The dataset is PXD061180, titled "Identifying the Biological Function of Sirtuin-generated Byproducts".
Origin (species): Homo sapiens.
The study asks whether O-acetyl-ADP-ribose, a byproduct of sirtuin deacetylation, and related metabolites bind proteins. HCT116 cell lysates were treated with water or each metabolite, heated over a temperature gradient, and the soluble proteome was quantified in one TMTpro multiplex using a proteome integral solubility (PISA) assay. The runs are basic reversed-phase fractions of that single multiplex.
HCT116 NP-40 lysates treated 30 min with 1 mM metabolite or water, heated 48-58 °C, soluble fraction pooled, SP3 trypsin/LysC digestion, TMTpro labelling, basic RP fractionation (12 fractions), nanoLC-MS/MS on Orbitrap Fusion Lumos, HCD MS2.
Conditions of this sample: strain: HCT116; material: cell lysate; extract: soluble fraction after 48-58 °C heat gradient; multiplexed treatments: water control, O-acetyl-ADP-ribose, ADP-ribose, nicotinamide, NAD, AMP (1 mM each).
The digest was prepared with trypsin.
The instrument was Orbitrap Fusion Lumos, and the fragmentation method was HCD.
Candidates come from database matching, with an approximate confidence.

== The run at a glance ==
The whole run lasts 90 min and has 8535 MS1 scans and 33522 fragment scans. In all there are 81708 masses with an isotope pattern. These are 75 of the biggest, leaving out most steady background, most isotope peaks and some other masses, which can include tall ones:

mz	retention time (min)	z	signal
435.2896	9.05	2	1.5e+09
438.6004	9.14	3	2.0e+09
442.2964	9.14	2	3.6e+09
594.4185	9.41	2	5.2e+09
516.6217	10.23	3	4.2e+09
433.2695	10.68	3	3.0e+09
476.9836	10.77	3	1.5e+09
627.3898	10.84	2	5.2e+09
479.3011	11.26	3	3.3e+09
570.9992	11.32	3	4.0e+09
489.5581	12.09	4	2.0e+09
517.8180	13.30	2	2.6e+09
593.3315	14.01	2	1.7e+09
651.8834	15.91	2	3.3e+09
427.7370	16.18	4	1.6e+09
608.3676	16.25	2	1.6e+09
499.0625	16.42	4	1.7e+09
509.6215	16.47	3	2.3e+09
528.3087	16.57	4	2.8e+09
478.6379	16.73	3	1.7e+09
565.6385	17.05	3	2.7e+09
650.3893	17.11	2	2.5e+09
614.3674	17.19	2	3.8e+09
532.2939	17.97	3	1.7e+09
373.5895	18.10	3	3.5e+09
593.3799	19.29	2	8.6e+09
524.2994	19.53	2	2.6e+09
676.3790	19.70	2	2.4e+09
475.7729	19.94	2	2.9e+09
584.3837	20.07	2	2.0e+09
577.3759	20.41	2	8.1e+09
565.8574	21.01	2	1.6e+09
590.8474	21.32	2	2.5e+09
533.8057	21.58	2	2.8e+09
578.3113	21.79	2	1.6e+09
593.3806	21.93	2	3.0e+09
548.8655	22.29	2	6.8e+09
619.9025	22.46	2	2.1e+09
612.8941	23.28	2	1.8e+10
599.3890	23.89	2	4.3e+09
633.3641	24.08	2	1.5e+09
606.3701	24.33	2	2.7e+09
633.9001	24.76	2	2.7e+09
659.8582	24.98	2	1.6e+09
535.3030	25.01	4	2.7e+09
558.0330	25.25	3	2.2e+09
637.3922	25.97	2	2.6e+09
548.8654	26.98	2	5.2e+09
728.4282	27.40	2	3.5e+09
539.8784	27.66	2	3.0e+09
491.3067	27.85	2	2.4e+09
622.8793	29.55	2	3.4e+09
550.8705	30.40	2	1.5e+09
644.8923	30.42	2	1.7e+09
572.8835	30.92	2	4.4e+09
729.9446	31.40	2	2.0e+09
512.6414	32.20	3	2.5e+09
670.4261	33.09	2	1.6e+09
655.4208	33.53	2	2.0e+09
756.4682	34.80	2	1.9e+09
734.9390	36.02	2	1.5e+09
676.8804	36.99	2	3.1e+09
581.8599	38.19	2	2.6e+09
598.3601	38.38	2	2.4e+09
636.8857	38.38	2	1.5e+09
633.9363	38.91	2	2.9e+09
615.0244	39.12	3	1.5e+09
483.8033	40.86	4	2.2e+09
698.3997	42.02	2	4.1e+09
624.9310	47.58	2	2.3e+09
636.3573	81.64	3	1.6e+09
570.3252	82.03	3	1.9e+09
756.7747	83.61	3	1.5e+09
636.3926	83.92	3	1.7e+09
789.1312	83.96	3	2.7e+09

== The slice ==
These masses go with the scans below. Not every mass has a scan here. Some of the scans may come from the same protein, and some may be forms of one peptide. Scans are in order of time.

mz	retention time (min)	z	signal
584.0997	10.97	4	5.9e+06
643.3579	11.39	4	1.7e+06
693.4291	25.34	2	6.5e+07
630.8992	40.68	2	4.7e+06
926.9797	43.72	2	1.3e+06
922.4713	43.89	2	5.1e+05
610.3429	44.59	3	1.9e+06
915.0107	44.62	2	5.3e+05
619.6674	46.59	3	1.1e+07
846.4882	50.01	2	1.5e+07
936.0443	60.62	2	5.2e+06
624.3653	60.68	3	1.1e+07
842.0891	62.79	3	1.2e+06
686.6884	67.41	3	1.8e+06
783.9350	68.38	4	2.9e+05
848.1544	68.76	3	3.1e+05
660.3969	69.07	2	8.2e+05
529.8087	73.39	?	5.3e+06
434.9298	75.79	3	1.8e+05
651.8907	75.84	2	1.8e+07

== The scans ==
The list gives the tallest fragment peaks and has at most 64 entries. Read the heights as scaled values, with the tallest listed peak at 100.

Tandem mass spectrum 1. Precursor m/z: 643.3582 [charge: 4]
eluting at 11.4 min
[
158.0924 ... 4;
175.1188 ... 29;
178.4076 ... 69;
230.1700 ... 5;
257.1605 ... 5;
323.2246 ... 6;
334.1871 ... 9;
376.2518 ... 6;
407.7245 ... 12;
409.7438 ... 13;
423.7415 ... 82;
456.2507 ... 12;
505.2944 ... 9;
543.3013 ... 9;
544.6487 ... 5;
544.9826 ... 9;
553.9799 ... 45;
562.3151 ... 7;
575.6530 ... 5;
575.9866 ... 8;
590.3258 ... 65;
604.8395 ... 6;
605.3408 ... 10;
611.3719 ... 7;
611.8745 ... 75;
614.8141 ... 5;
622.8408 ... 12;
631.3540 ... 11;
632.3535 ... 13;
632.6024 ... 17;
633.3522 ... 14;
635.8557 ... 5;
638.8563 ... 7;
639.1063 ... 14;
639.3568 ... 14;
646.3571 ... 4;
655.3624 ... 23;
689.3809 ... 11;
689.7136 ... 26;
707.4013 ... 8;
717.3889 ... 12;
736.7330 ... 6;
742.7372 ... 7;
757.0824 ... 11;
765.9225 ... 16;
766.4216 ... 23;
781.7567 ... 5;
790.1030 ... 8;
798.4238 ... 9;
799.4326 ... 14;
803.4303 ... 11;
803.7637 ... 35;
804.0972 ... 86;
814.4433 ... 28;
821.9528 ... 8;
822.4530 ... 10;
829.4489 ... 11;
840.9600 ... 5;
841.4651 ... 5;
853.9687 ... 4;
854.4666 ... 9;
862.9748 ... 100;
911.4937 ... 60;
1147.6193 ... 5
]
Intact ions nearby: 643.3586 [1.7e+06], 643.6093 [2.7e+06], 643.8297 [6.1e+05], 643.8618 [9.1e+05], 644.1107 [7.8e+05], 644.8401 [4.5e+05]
Explained peaks:
y1 +R: 175.1188
y7: 717.3889
y8 +P: 814.4433
y8 2+: 407.7245
y9 +P: 911.4937
y9 2+: 456.2507
y12 2+ +PPR: 631.3540
y15 2+ +PAT: 765.9225
y16 3+ +P: 543.3013
y17 2+ +P: 862.9748
y17 3+: 575.6530
y21 3+: 689.3809
b1 +[TMTpro]-A: 376.2518
b2 +E: 505.2944
b3 +G: 562.3151
b4 +A: 633.3522
b6 2+ +GR: 423.7415
b10 2+: 604.8395
b11 2+ +T: 655.3624
b14 3+ +PPR: 553.9799
b20 3+: 742.7372
b21 3+ +A: 766.4216
b22 3+ +V: 799.4326
y1-NH3: 158.0924
y2-NH3: 257.1605
y11-NH3: 1147.6193
y12-NH3 2+: 622.8408
y17-H2O 2+: 853.9687
y17-NH3 2+: 854.4666
b6-NH3: 829.4489
b11-H2O 2+: 646.3571
b14-NH3 2+: 821.9528
prec-H2O 4+: 638.8563
prec-NH3 4+: 639.1063
internal PRPPPS: 632.3535
y17 3+ isotope: 575.9866
prec-NH3 4+ isotope: 639.3568
y21 3+ isotope: 689.7136
b14-NH3 2+ isotope: 822.4530
Assignment: [TMTpro]-AEGAGRPPPATPPRPPPSTSAVR
Posterior probability: 0.99
Runners-up: none found

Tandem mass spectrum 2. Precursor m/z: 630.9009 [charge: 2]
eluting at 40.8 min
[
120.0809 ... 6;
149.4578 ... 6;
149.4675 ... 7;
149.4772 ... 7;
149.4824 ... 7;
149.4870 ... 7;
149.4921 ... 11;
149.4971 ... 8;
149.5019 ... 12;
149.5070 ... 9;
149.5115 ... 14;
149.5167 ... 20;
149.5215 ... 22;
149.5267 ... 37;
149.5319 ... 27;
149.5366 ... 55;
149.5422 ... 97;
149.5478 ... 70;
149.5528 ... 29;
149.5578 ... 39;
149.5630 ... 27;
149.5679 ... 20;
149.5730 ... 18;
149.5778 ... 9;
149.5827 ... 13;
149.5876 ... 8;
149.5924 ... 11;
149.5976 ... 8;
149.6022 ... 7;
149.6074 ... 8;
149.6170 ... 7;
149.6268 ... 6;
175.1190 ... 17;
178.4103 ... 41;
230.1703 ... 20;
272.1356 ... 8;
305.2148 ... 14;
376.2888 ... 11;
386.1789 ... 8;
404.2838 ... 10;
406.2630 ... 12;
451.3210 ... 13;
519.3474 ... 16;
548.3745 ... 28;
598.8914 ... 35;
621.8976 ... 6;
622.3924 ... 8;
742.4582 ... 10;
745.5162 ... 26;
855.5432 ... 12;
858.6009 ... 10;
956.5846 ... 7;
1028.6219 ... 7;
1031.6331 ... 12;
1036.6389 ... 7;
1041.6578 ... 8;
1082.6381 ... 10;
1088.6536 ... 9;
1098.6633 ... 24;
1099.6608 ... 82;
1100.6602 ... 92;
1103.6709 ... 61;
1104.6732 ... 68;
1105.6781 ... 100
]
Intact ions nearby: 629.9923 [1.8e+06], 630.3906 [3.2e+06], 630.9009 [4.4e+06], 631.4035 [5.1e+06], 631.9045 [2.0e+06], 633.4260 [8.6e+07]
Explained peaks:
y1 +R: 175.1190
y6: 742.4582
y7 +I: 855.5432
b1 +[TMTpro]-T: 406.2630
b2 +I: 519.3474
b4 +II: 745.5162
b5 +L: 858.6009
y2-NH3: 272.1356
y3-NH3: 386.1789
prec-H2O 2+: 621.8976
prec-NH3 2+: 622.3924
intact tag: 305.2148
Assignment: [TMTpro]-TIIILNNR
Posterior probability: 0.80
Runners-up: something unlisted 0.20

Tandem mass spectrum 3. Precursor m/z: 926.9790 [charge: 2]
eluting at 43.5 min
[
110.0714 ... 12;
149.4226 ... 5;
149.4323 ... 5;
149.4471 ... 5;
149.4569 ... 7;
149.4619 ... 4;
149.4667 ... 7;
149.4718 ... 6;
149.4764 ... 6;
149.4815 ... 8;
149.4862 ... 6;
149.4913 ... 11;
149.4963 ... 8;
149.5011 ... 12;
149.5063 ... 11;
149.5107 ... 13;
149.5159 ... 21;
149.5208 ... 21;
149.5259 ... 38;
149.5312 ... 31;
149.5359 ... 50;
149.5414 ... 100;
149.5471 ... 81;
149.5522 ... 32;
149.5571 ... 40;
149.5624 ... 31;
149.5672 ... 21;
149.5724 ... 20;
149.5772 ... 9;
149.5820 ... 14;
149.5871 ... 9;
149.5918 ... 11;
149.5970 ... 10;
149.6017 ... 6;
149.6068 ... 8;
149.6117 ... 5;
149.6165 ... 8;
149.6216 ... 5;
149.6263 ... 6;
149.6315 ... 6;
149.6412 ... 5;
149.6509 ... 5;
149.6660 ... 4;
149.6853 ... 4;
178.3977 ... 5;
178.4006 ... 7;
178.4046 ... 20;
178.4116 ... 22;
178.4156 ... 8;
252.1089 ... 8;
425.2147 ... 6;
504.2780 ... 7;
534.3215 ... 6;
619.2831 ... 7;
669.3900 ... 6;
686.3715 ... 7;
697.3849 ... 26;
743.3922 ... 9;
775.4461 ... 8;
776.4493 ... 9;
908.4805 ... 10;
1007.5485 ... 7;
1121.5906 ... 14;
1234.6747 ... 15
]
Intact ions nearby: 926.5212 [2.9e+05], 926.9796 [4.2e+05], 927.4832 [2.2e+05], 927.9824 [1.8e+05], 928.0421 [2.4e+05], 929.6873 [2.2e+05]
Explained peaks:
y5: 619.2831
b3 +[TMTpro]-TAG: 534.3215
b4 +Y: 697.3849
b6 +PN: 908.4805
b7 +V: 1007.5485
b8 +N: 1121.5906
b9 +I: 1234.6747
b10 2+ +H: 686.3715
b11 2+ +N: 743.3922
a4: 669.3900
immonium H: 110.0714
Assignment: [TMTpro]-TAGYPNVNIHNFTT
Posterior probability: 0.90
Runners-up: none found

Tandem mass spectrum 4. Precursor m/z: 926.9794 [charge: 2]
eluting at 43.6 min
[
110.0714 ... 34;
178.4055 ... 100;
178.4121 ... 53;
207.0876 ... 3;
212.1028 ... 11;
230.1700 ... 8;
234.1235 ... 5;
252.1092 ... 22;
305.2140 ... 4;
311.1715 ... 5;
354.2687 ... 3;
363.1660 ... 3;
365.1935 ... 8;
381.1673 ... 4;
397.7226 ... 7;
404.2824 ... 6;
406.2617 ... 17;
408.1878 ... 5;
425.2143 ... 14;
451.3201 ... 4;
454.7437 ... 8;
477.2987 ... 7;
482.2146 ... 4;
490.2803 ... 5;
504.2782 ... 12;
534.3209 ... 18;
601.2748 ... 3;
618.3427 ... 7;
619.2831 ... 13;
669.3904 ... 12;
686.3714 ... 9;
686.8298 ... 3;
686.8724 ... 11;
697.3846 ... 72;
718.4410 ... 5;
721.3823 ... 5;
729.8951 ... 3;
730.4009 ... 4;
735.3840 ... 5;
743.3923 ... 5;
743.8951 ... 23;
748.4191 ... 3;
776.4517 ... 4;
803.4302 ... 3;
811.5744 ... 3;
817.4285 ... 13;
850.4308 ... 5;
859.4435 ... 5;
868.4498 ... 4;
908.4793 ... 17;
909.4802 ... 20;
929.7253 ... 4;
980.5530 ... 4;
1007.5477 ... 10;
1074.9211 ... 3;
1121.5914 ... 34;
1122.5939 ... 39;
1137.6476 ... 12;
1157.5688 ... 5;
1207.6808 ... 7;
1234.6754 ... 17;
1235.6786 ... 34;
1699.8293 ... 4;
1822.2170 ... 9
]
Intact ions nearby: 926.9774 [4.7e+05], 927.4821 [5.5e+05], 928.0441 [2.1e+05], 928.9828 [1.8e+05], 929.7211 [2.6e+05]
The same precursor as scan 3 and at about the same time. The peaks in common include that scan's b4, b6, b7, b8, b9, b10 2+, b11 2+ and y5.
Explained peaks:
y5: 619.2831
b1 +[TMTpro]-T: 406.2617
b2 +A: 477.2987
b3 +G: 534.3209
b4 +Y: 697.3846
b6 +PN: 908.4793
b7 +V: 1007.5477
b8 +N: 1121.5914
b9 +I: 1234.6754
b10 2+ +H: 686.3714
b11 2+ +N: 743.3923
y5-H2O: 601.2748
a4: 669.3904
internal PNV: 311.1715
internal NFT: 363.1660
internal NIH: 365.1935
internal PNVN: 425.2143
immonium H: 110.0714
intact tag: 305.2140
b10 2+ isotope: 686.8724
b6 isotope: 909.4802
b8 isotope: 1122.5939
Assignment: [TMTpro]-TAGYPNVNIHNFTT
Posterior probability: 0.99
Runners-up: none found

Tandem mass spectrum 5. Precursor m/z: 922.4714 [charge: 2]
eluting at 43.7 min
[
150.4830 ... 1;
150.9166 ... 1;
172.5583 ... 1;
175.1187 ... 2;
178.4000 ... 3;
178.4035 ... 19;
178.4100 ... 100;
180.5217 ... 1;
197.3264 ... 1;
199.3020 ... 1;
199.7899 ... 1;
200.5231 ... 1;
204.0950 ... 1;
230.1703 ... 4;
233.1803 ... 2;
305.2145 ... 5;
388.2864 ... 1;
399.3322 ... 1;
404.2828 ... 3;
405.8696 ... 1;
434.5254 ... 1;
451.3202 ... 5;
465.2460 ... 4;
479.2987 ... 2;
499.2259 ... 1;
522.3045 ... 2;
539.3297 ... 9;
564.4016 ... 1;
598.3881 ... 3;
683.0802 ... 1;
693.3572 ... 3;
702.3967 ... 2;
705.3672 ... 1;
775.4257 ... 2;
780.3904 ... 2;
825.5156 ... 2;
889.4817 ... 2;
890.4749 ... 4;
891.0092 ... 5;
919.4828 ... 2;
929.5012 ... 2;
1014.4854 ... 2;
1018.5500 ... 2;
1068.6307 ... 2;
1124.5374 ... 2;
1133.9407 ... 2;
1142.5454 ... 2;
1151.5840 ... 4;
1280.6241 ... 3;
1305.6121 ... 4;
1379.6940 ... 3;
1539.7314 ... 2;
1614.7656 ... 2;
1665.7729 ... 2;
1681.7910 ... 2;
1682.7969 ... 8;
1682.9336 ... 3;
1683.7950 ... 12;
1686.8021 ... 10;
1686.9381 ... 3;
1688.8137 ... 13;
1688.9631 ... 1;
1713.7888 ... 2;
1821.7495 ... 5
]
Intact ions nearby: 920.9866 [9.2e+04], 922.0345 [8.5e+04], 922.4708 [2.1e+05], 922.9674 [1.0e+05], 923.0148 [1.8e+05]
Explained peaks:
y1 +R: 175.1187
y5: 539.3297
y6 +Y: 702.3967
y10: 1151.5840
y11 +E: 1280.6241
y12 +V: 1379.6940
b1 +[TMTpro]-C[Carbamidomethyl]: 465.2460
b3 +VE: 693.3572
b4 +S: 780.3904
b6 +FS: 1014.4854
b7 +Q: 1142.5454
b8 +Y: 1305.6121
y5-NH3: 522.3045
b7-H2O: 1124.5374
intact tag: 305.2145
Assignment: [TMTpro]-C[Carbamidomethyl]VESFSQYPPLGR
Posterior probability: 0.90
Runners-up: none found

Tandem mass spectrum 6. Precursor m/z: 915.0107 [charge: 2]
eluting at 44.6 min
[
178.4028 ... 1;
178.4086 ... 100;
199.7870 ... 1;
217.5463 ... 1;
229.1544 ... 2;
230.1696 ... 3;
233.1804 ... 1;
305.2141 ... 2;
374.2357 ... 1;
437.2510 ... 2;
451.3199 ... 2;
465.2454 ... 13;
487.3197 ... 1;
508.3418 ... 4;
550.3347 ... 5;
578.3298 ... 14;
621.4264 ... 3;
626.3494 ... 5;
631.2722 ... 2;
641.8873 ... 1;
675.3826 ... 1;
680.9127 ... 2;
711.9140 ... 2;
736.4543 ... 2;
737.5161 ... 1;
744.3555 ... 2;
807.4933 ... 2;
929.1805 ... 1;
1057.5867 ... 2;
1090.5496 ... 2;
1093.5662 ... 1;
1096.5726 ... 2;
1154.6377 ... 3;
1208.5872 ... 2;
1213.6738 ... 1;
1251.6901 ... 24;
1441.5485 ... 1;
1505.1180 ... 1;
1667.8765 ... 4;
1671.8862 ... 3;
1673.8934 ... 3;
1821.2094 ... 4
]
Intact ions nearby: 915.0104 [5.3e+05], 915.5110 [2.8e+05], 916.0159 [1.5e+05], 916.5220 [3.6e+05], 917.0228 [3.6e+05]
Explained peaks:
y1 +K[TMTpro]: 451.3199
y2 +G: 508.3418
y3 +L: 621.4264
y4 +D: 736.4543
y5 +A: 807.4933
y7 +SY: 1057.5867
y8 +P: 1154.6377
y9 +P: 1251.6901
y9 2+: 626.3494
b1 +[TMTpro]-C[Carbamidomethyl]: 465.2454
b2 +I: 578.3298
b3 +P: 675.3826
b7: 1093.5662
b8 +D: 1208.5872
a1: 437.2510
a2: 550.3347
internal PPSYAD: 631.2722
intact tag: 305.2141
Assignment: [TMTpro]-C[Carbamidomethyl]IPPSYADLGK[TMTpro]
Posterior probability: 0.99
Runners-up: none found

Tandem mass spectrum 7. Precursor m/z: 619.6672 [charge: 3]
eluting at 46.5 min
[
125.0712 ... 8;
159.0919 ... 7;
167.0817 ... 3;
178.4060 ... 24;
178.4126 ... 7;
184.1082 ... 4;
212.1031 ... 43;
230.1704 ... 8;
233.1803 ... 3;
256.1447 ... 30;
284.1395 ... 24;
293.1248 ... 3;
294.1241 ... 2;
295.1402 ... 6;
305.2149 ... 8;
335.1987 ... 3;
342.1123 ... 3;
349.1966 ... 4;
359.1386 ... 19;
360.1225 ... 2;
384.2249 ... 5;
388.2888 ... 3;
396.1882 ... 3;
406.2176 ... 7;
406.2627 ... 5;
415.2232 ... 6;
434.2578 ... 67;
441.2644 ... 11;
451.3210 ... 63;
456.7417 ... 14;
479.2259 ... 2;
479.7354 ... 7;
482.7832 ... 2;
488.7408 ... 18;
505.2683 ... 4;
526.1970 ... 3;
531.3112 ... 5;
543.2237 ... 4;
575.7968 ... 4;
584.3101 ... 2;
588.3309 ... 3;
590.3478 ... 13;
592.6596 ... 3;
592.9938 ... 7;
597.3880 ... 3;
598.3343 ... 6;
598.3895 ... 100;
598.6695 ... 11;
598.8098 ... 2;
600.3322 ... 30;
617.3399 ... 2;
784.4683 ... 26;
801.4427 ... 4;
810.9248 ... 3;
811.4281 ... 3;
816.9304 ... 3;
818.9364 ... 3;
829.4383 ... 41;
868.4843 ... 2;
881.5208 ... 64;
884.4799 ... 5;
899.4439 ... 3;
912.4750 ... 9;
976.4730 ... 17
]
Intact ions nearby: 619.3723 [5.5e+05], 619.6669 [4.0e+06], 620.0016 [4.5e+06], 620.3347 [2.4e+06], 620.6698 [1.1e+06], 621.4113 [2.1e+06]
Explained peaks:
y1 +K[TMTpro]: 451.3210
y2 +F: 598.3895
y3 +W: 784.4683
y4 +P: 881.5208
y4 2+: 441.2644
b1 +[TMTpro]-E: 434.2578
b2 +P: 531.3112
b5 +SPN: 829.4383
b6 +M[Oxidation]: 976.4730
y3-NH3 2+: 384.2249
b3-H2O: 600.3322
b5-H2O: 811.4281
b6-CH4SO: 912.4750
a1: 406.2627
a3: 590.3478
a5: 801.4427
prec-CH4SO 3+: 598.3343
internal PN-CO: 184.1082
internal PN: 212.1031
internal PW-CO: 256.1447
internal PW: 284.1395
internal PNM[Oxidation]: 359.1386
internal PSPN: 396.1882
internal PSPNM[Oxidation]: 543.2237
immonium W: 159.0919
intact tag: 305.2149
prec-CH4SO 3+ isotope: 598.6695
Assignment: [TMTpro]-EPSPNM[Oxidation]PWFK[TMTpro]
Posterior probability: 0.99
Runners-up: none found

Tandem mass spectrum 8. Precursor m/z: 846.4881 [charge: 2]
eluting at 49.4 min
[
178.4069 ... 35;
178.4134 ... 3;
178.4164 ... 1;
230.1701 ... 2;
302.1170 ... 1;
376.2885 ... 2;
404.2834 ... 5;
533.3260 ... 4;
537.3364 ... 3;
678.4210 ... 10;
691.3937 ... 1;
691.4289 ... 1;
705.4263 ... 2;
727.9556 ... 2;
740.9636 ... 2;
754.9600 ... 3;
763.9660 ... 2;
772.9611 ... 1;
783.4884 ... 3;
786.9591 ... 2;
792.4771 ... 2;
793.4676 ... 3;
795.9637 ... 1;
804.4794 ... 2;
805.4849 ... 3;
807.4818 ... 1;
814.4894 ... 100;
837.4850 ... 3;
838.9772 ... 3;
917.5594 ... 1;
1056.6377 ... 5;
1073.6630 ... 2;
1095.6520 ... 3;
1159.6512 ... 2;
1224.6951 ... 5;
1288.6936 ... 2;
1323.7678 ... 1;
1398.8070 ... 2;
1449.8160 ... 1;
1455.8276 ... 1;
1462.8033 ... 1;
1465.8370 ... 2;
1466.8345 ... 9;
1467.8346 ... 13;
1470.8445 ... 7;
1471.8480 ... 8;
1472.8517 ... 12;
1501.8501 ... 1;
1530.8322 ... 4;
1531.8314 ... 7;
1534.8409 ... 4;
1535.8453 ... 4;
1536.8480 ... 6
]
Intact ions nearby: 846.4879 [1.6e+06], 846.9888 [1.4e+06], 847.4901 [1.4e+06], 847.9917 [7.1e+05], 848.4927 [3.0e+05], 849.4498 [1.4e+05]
Explained peaks:
y11: 1159.6512
y12 +E: 1288.6936
b1 +[TMTpro]-V: 404.2834
b2 +E: 533.3260
b4 +TG: 691.3937
b5 +I: 804.4794
b6 +L: 917.5594
b7 +R: 1073.6630
b7 2+: 537.3364
b12 2+: 786.9591
y11-CH4SO: 1095.6520
y12-CH4SO: 1224.6951
b7-NH3: 1056.6377
b11-H2O: 1455.8276
a1: 376.2885
prec-CH4SO 2+: 814.4894
prec-H2O 2+: 837.4850
Assignment: [TMTpro]-VETGILRPGM[Oxidation]VVT
Posterior probability: 0.75
Runners-up: [TMTpro]-VETGILRP[Oxidation]GMVVT 0.15
Positional isomers that this scan does not fully resolve.

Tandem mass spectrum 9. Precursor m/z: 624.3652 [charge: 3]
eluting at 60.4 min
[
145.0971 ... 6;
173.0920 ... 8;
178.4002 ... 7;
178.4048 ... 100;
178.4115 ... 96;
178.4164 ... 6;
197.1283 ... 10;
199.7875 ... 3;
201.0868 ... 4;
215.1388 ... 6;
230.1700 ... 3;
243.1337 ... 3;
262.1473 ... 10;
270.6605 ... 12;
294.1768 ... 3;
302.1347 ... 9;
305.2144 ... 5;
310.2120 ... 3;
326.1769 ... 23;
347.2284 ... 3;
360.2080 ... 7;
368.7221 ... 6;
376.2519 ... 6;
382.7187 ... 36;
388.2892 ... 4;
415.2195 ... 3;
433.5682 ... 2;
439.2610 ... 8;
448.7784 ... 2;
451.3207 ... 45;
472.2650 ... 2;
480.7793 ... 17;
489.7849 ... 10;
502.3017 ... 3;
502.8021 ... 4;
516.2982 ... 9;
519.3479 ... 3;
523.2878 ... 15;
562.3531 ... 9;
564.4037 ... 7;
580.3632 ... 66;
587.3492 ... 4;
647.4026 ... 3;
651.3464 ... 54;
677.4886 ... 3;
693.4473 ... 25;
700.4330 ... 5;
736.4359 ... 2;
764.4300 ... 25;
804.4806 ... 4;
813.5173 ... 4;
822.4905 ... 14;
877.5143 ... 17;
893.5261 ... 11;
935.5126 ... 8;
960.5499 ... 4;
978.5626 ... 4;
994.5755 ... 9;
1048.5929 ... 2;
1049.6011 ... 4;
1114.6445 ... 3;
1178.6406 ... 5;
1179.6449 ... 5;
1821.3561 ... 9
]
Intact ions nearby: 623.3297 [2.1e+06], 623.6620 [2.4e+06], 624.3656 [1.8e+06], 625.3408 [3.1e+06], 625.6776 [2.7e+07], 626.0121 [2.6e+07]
Explained peaks:
y1 +K[TMTpro]: 451.3207
y2 +E: 580.3632
y3 +I: 693.4473
y3 2+: 347.2284
y4 +E: 822.4905
y5 +A: 893.5261
y6 +T: 994.5755
b1 +[TMTpro]-A: 376.2519
b2 +M[Oxidation]: 523.2878
b3 +Q: 651.3464
b4 +L: 764.4300
b5 +L: 877.5143
b6 +T: 978.5626
b7 +A: 1049.6011
b8 +E: 1178.6406
y2-H2O: 562.3531
y4-H2O: 804.4806
b3-CH4SO: 587.3492
b4-CH4SO: 700.4330
b5-CH4SO: 813.5173
b6-H2O: 960.5499
b8-CH4SO: 1114.6445
a4: 736.4359
internal TAE: 302.1347
internal LTAE: 415.2195
intact tag: 305.2144
b8 isotope: 1179.6449
Assignment: [TMTpro]-AM[Oxidation]QLLTAEIEK[TMTpro]
Posterior probability: 0.99
Runners-up: none found

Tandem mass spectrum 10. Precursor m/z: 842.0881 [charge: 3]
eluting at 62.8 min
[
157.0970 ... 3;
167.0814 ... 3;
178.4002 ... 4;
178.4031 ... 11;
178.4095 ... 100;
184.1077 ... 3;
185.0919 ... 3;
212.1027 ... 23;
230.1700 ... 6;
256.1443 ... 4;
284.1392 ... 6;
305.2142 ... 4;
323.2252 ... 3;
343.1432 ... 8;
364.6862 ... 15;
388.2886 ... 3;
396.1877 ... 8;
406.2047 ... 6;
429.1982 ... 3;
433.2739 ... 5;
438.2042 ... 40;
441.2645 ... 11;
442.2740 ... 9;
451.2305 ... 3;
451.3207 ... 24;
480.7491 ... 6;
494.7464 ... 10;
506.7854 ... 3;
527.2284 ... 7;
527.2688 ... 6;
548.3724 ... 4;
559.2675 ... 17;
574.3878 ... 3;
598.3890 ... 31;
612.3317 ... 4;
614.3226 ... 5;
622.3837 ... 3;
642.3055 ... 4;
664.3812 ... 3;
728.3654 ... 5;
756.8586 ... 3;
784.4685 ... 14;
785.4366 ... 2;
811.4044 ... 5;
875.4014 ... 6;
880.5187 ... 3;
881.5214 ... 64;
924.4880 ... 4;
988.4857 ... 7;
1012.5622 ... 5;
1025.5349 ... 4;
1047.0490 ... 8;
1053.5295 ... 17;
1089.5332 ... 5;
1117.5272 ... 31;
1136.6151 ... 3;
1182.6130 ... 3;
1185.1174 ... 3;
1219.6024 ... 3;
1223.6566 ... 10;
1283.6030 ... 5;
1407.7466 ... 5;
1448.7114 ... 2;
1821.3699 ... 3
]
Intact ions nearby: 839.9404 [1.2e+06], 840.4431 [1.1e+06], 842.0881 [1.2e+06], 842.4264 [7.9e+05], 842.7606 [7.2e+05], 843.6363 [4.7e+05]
Compared with scan 7, the neutral mass is about 667.26 Da heavier. The peaks in common include that scan's y1, y2, y3, y4 and y4 2+.
Explained peaks:
y1 +K[TMTpro]: 451.3207
y2 +F: 598.3890
y3 +W: 784.4685
y4 +P: 881.5214
y4 2+: 441.2645
y5 +M: 1012.5622
y5 2+: 506.7854
y7 +PN: 1223.6566
y7 2+: 612.3317
y9 +PS: 1407.7466
b1 +[TMTpro]-H: 442.2740
b3 +GD: 614.3226
b4 +N: 728.3654
b4 2+: 364.6862
b5 +M[Oxidation]: 875.4014
b5 2+: 438.2042
b6 +L: 988.4857
b6 2+: 494.7464
b7 +E: 1117.5272
b7 2+: 559.2675
b11 2+: 756.8586
b5-CH4SO: 811.4044
b5-H2O 2+: 429.1982
b6-CH4SO: 924.4880
b7-CH4SO: 1053.5295
b9-H2O: 1283.6030
b9-H2O 2+: 642.3055
b11-CH4SO: 1448.7114
a7: 1089.5332
internal PS-CO: 157.0970
internal PS-H2O: 167.0814
internal PN-CO: 184.1077
internal PS: 185.0919
internal PN: 212.1027
internal PW-CO: 256.1443
internal PW: 284.1392
internal PNM: 343.1432
internal PSPN: 396.1877
internal PSPNM: 527.2284
intact tag: 305.2142
Assignment: [TMTpro]-HGDNM[Oxidation]LEPSPNMPWFK[TMTpro]
Posterior probability: 0.99
Runners-up: none found

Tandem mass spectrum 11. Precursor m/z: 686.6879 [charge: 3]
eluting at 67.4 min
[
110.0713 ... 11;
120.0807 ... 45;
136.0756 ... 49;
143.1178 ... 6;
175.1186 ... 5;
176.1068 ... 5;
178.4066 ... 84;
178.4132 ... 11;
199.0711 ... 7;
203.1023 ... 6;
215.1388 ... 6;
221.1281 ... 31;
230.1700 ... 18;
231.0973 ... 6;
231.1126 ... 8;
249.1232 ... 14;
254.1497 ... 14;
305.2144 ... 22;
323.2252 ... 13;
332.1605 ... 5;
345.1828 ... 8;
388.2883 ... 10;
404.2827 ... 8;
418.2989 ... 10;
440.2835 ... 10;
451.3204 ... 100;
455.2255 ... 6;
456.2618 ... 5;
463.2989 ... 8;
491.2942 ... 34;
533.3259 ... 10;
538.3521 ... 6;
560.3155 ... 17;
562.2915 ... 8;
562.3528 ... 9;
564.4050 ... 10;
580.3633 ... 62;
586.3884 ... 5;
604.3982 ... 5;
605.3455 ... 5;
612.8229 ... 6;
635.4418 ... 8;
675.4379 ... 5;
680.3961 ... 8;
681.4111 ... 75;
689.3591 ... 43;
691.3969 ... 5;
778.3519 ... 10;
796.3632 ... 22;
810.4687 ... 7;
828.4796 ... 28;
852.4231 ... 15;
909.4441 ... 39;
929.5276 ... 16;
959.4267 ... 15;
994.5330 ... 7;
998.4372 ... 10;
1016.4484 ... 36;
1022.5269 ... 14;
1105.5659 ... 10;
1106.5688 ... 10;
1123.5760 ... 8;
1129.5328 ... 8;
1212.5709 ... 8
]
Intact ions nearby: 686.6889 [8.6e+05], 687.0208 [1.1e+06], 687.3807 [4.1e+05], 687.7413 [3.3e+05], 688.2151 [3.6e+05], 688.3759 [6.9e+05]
Explained peaks:
y1 +K[TMTpro]: 451.3204
y2 +E: 580.3633
y3 +T: 681.4111
y4 +F: 828.4796
y5 +T: 929.5276
b3 +[TMTpro]-W[Oxidation]C[Carbamidomethyl]E: 796.3632
b4 +Y: 959.4267
b5 +G: 1016.4484
b6 +L: 1129.5328
y2-H2O: 562.3528
y4-H2O: 810.4687
y5-H2O 2+: 456.2618
b3-H2O: 778.3519
b5-H2O: 998.4372
b7-H2O: 1212.5709
internal TE-CO: 203.1023
internal LT: 215.1388
internal TF-CO: 221.1281
internal TE: 231.0973
internal TF-H2O: 231.1126
internal TF: 249.1232
immonium F: 120.0807
immonium Y: 136.0756
intact tag: 305.2144
Assignment: [TMTpro]-W[Oxidation]C[Carbamidomethyl]EYGLTFTEK[TMTpro]
Posterior probability: 0.35
Runners-up: something unlisted 0.65

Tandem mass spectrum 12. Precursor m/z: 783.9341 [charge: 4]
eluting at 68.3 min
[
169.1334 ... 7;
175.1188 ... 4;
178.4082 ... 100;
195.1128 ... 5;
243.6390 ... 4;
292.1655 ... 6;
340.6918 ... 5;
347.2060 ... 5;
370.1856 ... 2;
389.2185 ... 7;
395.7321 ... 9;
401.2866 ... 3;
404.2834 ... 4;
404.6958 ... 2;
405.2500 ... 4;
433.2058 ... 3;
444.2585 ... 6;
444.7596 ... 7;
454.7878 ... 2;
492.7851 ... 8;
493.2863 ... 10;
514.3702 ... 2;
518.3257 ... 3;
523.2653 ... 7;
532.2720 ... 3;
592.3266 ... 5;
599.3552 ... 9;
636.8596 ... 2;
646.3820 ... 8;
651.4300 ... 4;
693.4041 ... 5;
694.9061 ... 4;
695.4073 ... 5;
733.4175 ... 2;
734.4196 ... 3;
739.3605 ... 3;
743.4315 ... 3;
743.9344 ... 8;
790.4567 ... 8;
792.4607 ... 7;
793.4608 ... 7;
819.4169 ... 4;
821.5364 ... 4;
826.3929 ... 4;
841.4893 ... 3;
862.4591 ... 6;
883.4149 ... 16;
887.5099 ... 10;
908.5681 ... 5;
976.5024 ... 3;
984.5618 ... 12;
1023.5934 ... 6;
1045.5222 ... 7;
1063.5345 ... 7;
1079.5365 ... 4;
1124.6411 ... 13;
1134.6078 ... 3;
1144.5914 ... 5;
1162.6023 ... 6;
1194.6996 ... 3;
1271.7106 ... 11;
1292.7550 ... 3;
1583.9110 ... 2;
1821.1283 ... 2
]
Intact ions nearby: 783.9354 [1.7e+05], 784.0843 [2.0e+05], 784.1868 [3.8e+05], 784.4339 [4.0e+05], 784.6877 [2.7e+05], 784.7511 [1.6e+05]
Explained peaks:
y1 +R: 175.1188
y6: 693.4041
y6 2+: 347.2060
y7 +P: 790.4567
y7 2+: 395.7321
y8 +P: 887.5099
y8 2+: 444.2585
y9 +P: 984.5618
y9 2+: 492.7851
y11 +PL: 1194.6996
y13 2+ +PP: 694.9061
y14 2+ +P: 743.4315
b1 +[TMTpro]-V: 404.2834
b2 +N: 518.3257
b3 +Q: 646.3820
b4 +S: 733.4175
b5 +E: 862.4591
b6 +N: 976.5024
b7 +S: 1063.5345
b8 +V: 1162.6023
b7-H2O: 1045.5222
b8-H2O: 1144.5914
a8: 1134.6078
internal PPP: 292.1655
internal PPPP: 389.2185
internal PPPL: 405.2500
internal PPPPPL: 599.3552
y8 2+ isotope: 444.7596
y13 2+ isotope: 695.4073
Assignment: [TMTpro]-VNQSENSVPPPPPPPPPLPPPPPNPIR
Posterior probability: 0.99
Runners-up: none found
Likely co-fragmented peptide: [TMTpro]-TGEM[Oxidation]SGPVFTDSGIHIILR [z=3] - y3 401.2866, y4 514.3702, b3 592.3266, y5 651.4300, b4 739.3605, y7 821.5364, b5 826.3929, b6 883.4149, y8 908.5681, y9 1023.5934, b8 1079.5365, y10 1124.6411, y11 1271.7106

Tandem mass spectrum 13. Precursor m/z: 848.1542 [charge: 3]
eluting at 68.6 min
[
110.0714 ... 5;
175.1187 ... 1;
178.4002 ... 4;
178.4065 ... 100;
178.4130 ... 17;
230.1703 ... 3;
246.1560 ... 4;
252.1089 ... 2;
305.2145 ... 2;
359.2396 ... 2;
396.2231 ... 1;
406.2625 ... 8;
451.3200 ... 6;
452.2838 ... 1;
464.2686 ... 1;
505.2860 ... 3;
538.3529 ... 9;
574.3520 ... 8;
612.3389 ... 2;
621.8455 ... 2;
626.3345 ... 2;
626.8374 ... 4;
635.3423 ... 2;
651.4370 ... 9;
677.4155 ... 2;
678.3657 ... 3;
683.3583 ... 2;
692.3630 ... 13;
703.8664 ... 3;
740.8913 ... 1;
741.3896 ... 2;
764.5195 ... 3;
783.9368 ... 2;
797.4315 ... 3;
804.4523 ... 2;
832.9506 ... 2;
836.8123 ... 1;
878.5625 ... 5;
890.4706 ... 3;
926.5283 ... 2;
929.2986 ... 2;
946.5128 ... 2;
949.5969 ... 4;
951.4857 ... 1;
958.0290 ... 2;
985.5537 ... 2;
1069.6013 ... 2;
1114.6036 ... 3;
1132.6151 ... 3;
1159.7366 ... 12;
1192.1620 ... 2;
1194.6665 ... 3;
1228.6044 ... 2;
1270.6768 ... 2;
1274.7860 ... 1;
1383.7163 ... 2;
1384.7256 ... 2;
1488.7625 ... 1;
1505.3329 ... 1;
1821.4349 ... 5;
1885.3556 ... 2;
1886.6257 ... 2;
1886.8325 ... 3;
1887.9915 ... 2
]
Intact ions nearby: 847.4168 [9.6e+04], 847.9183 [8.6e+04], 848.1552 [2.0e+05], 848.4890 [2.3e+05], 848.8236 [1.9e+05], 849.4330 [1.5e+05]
Explained peaks:
y1 +K[TMTpro]: 451.3200
y2 +S: 538.3529
y3 +L: 651.4370
y4 +I: 764.5195
y5 +N: 878.5625
y6 +A: 949.5969
y8 +PL: 1159.7366
b1 +[TMTpro]-T: 406.2625
b3 +PA: 574.3520
b9: 1132.6151
b10 2+ +H: 635.3423
b11 +N: 1383.7163
b11 2+: 692.3630
b12 2+ +P: 740.8913
b13 2+ +L: 797.4315
b14 2+ +A: 832.9506
b16 2+ +NI: 946.5128
b7-H2O: 926.5283
b9-H2O: 1114.6036
b10-H2O 2+: 626.3345
b11-H2O 2+: 683.3583
internal NPLA: 396.2231
immonium H: 110.0714
intact tag: 305.2145
b12 2+ isotope: 741.3896
b11 isotope: 1384.7256
Assignment: [TMTpro]-TPAPATTTSHNPLANILSK[TMTpro]
Posterior probability: 0.99
Runners-up: none found

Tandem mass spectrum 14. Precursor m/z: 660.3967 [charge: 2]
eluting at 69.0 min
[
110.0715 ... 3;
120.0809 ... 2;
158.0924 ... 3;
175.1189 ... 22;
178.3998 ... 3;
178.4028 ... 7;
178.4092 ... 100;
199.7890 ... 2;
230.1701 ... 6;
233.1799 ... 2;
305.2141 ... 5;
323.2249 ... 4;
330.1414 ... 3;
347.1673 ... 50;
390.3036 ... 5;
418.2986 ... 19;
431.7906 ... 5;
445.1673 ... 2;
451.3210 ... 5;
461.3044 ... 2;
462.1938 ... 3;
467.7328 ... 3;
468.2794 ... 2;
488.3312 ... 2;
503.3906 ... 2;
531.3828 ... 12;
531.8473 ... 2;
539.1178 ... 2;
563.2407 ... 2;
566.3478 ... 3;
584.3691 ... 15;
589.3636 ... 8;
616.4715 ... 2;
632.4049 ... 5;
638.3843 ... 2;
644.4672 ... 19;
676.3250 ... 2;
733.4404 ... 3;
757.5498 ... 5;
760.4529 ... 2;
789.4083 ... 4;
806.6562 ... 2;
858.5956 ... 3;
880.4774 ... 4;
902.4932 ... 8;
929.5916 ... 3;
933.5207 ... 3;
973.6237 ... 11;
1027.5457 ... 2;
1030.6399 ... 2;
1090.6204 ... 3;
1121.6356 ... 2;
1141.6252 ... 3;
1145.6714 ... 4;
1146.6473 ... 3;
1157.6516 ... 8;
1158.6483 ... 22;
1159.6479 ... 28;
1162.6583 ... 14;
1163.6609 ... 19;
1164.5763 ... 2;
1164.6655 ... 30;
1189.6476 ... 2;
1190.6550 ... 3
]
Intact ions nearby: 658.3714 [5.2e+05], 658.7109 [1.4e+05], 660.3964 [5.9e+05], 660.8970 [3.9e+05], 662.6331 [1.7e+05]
Explained peaks:
y1 +R: 175.1189
y3 +GD: 347.1673
y4 +N[Deamidated]: 462.1938
y5 +T: 563.2407
y6 +L: 676.3250
y7 +L: 789.4083
y8 +L: 902.4932
b1 +[TMTpro]-L: 418.2986
b2 +L: 531.3828
b3 +L: 644.4672
b4 +L: 757.5498
b5 +T: 858.5956
b6 +N[Deamidated]: 973.6237
b7 +G: 1030.6399
b8 +D: 1145.6714
y1-NH3: 158.0924
y3-NH3: 330.1414
y4-NH3: 445.1673
a1: 390.3036
a2: 503.3906
a3: 616.4715
intact tag: 305.2141
Assignment: [TMTpro]-LLLLTN[Deamidated]GDR
Posterior probability: 0.99
Runners-up: none found

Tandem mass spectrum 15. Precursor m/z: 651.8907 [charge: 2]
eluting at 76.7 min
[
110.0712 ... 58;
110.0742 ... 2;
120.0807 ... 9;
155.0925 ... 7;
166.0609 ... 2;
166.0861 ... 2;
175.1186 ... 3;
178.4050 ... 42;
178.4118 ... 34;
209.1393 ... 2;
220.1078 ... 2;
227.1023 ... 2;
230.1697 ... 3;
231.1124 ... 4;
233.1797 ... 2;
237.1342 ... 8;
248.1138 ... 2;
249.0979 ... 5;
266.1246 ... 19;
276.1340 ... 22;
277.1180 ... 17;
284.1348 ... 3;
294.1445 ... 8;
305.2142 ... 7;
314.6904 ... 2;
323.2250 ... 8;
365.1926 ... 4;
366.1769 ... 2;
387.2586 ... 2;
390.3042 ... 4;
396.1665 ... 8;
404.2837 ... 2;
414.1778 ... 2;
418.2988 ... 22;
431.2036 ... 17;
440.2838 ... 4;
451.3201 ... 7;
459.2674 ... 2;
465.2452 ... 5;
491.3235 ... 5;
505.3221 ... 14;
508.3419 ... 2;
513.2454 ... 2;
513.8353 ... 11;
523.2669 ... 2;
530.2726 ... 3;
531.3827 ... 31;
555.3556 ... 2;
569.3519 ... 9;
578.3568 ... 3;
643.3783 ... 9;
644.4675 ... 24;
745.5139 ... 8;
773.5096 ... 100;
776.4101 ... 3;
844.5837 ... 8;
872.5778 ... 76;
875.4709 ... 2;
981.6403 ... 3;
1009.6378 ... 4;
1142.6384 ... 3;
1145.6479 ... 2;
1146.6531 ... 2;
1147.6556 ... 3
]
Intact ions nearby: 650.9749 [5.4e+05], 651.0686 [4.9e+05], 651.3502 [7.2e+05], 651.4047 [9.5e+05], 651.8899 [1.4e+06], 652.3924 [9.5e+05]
Explained peaks:
y1 +F: 166.0861
y2 +Q: 294.1445
y3 +H: 431.2036
y4 +V: 530.2726
b1 +[TMTpro]-L: 418.2988
b2 +I: 531.3827
b3 +L: 644.4675
b4 +E: 773.5096
b5 +V: 872.5778
b6 +H: 1009.6378
b6 2+: 505.3221
b7 2+ +Q: 569.3519
y2-H2O: 276.1340
y2-NH3: 277.1180
y3-NH3: 414.1778
y4-NH3: 513.2454
a1: 390.3042
a4: 745.5139
a5: 844.5837
a6: 981.6403
prec-NH3 2+: 643.3783
internal VH-CO: 209.1393
internal VH: 237.1342
internal HQ: 266.1246
internal VHQ: 365.1926
internal EVH: 366.1769
immonium H: 110.0712
immonium F: 120.0807
intact tag: 305.2142
Assignment: [TMTpro]-LILEVHQF
Posterior probability: 0.99
Runners-up: none found

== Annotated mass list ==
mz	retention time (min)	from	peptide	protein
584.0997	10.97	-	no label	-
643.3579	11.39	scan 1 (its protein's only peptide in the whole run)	[TMTpro]-AEGAGRPPPATPPRPPPSTSAVR	FAM110A (rests on one peptide)
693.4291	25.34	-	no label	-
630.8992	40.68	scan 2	[TMTpro]-TIIILNNR (uncertain)	SPTBN1, if the peptide is right
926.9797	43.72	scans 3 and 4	[TMTpro]-TAGYPNVNIHNFTT	SPTBN1
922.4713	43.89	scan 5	[TMTpro]-C[Carbamidomethyl]VESFSQYPPLGR	EEF1A2
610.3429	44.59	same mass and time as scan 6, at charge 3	[TMTpro]-C[Carbamidomethyl]IPPSYADLGK[TMTpro]	VDAC2
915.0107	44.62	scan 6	[TMTpro]-C[Carbamidomethyl]IPPSYADLGK[TMTpro]	VDAC2
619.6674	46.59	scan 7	[TMTpro]-EPSPNM[Oxidation]PWFK[TMTpro]	EEF1A2
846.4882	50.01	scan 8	[TMTpro]-VETGILRPGM[Oxidation]VVT (site uncertain)	EEF1A2
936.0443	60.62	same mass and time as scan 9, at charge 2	[TMTpro]-AM[Oxidation]QLLTAEIEK[TMTpro]	KHDRBS1
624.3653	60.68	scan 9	[TMTpro]-AM[Oxidation]QLLTAEIEK[TMTpro]	KHDRBS1
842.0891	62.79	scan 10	[TMTpro]-HGDNM[Oxidation]LEPSPNMPWFK[TMTpro]	EEF1A2
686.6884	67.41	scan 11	[TMTpro]-W[Oxidation]C[Carbamidomethyl]EYGLTFTEK[TMTpro] (only a guess)	VDAC2, if the peptide is right
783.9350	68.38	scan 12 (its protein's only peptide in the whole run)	[TMTpro]-VNQSENSVPPPPPPPPPLPPPPPNPIR	SHTN1 (rests on one peptide)
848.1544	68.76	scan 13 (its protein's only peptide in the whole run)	[TMTpro]-TPAPATTTSHNPLANILSK[TMTpro]	RPRD2 (rests on one peptide)
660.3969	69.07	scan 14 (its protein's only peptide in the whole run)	[TMTpro]-LLLLTN[Deamidated]GDR	NANP (rests on one peptide)
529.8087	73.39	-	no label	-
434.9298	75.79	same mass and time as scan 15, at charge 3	[TMTpro]-LILEVHQF	SPTBN1
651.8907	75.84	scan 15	[TMTpro]-LILEVHQF	SPTBN1

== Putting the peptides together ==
- Scans 3, 4 and 15: 2 peptides of Spectrin beta chain, non-erythrocytic 1 (SPTBN1, Q01082). These scans cover residues 187-200 and 2015-2022 of its 2364 residues. Scan 2 may belong here too.
- Scans 5, 7, 8 and 10: 4 peptides of Elongation factor 1-alpha 2 (EEF1A2, Q05639). These scans cover residues 197-212, 267-279 and 411-423 of its 463 residues.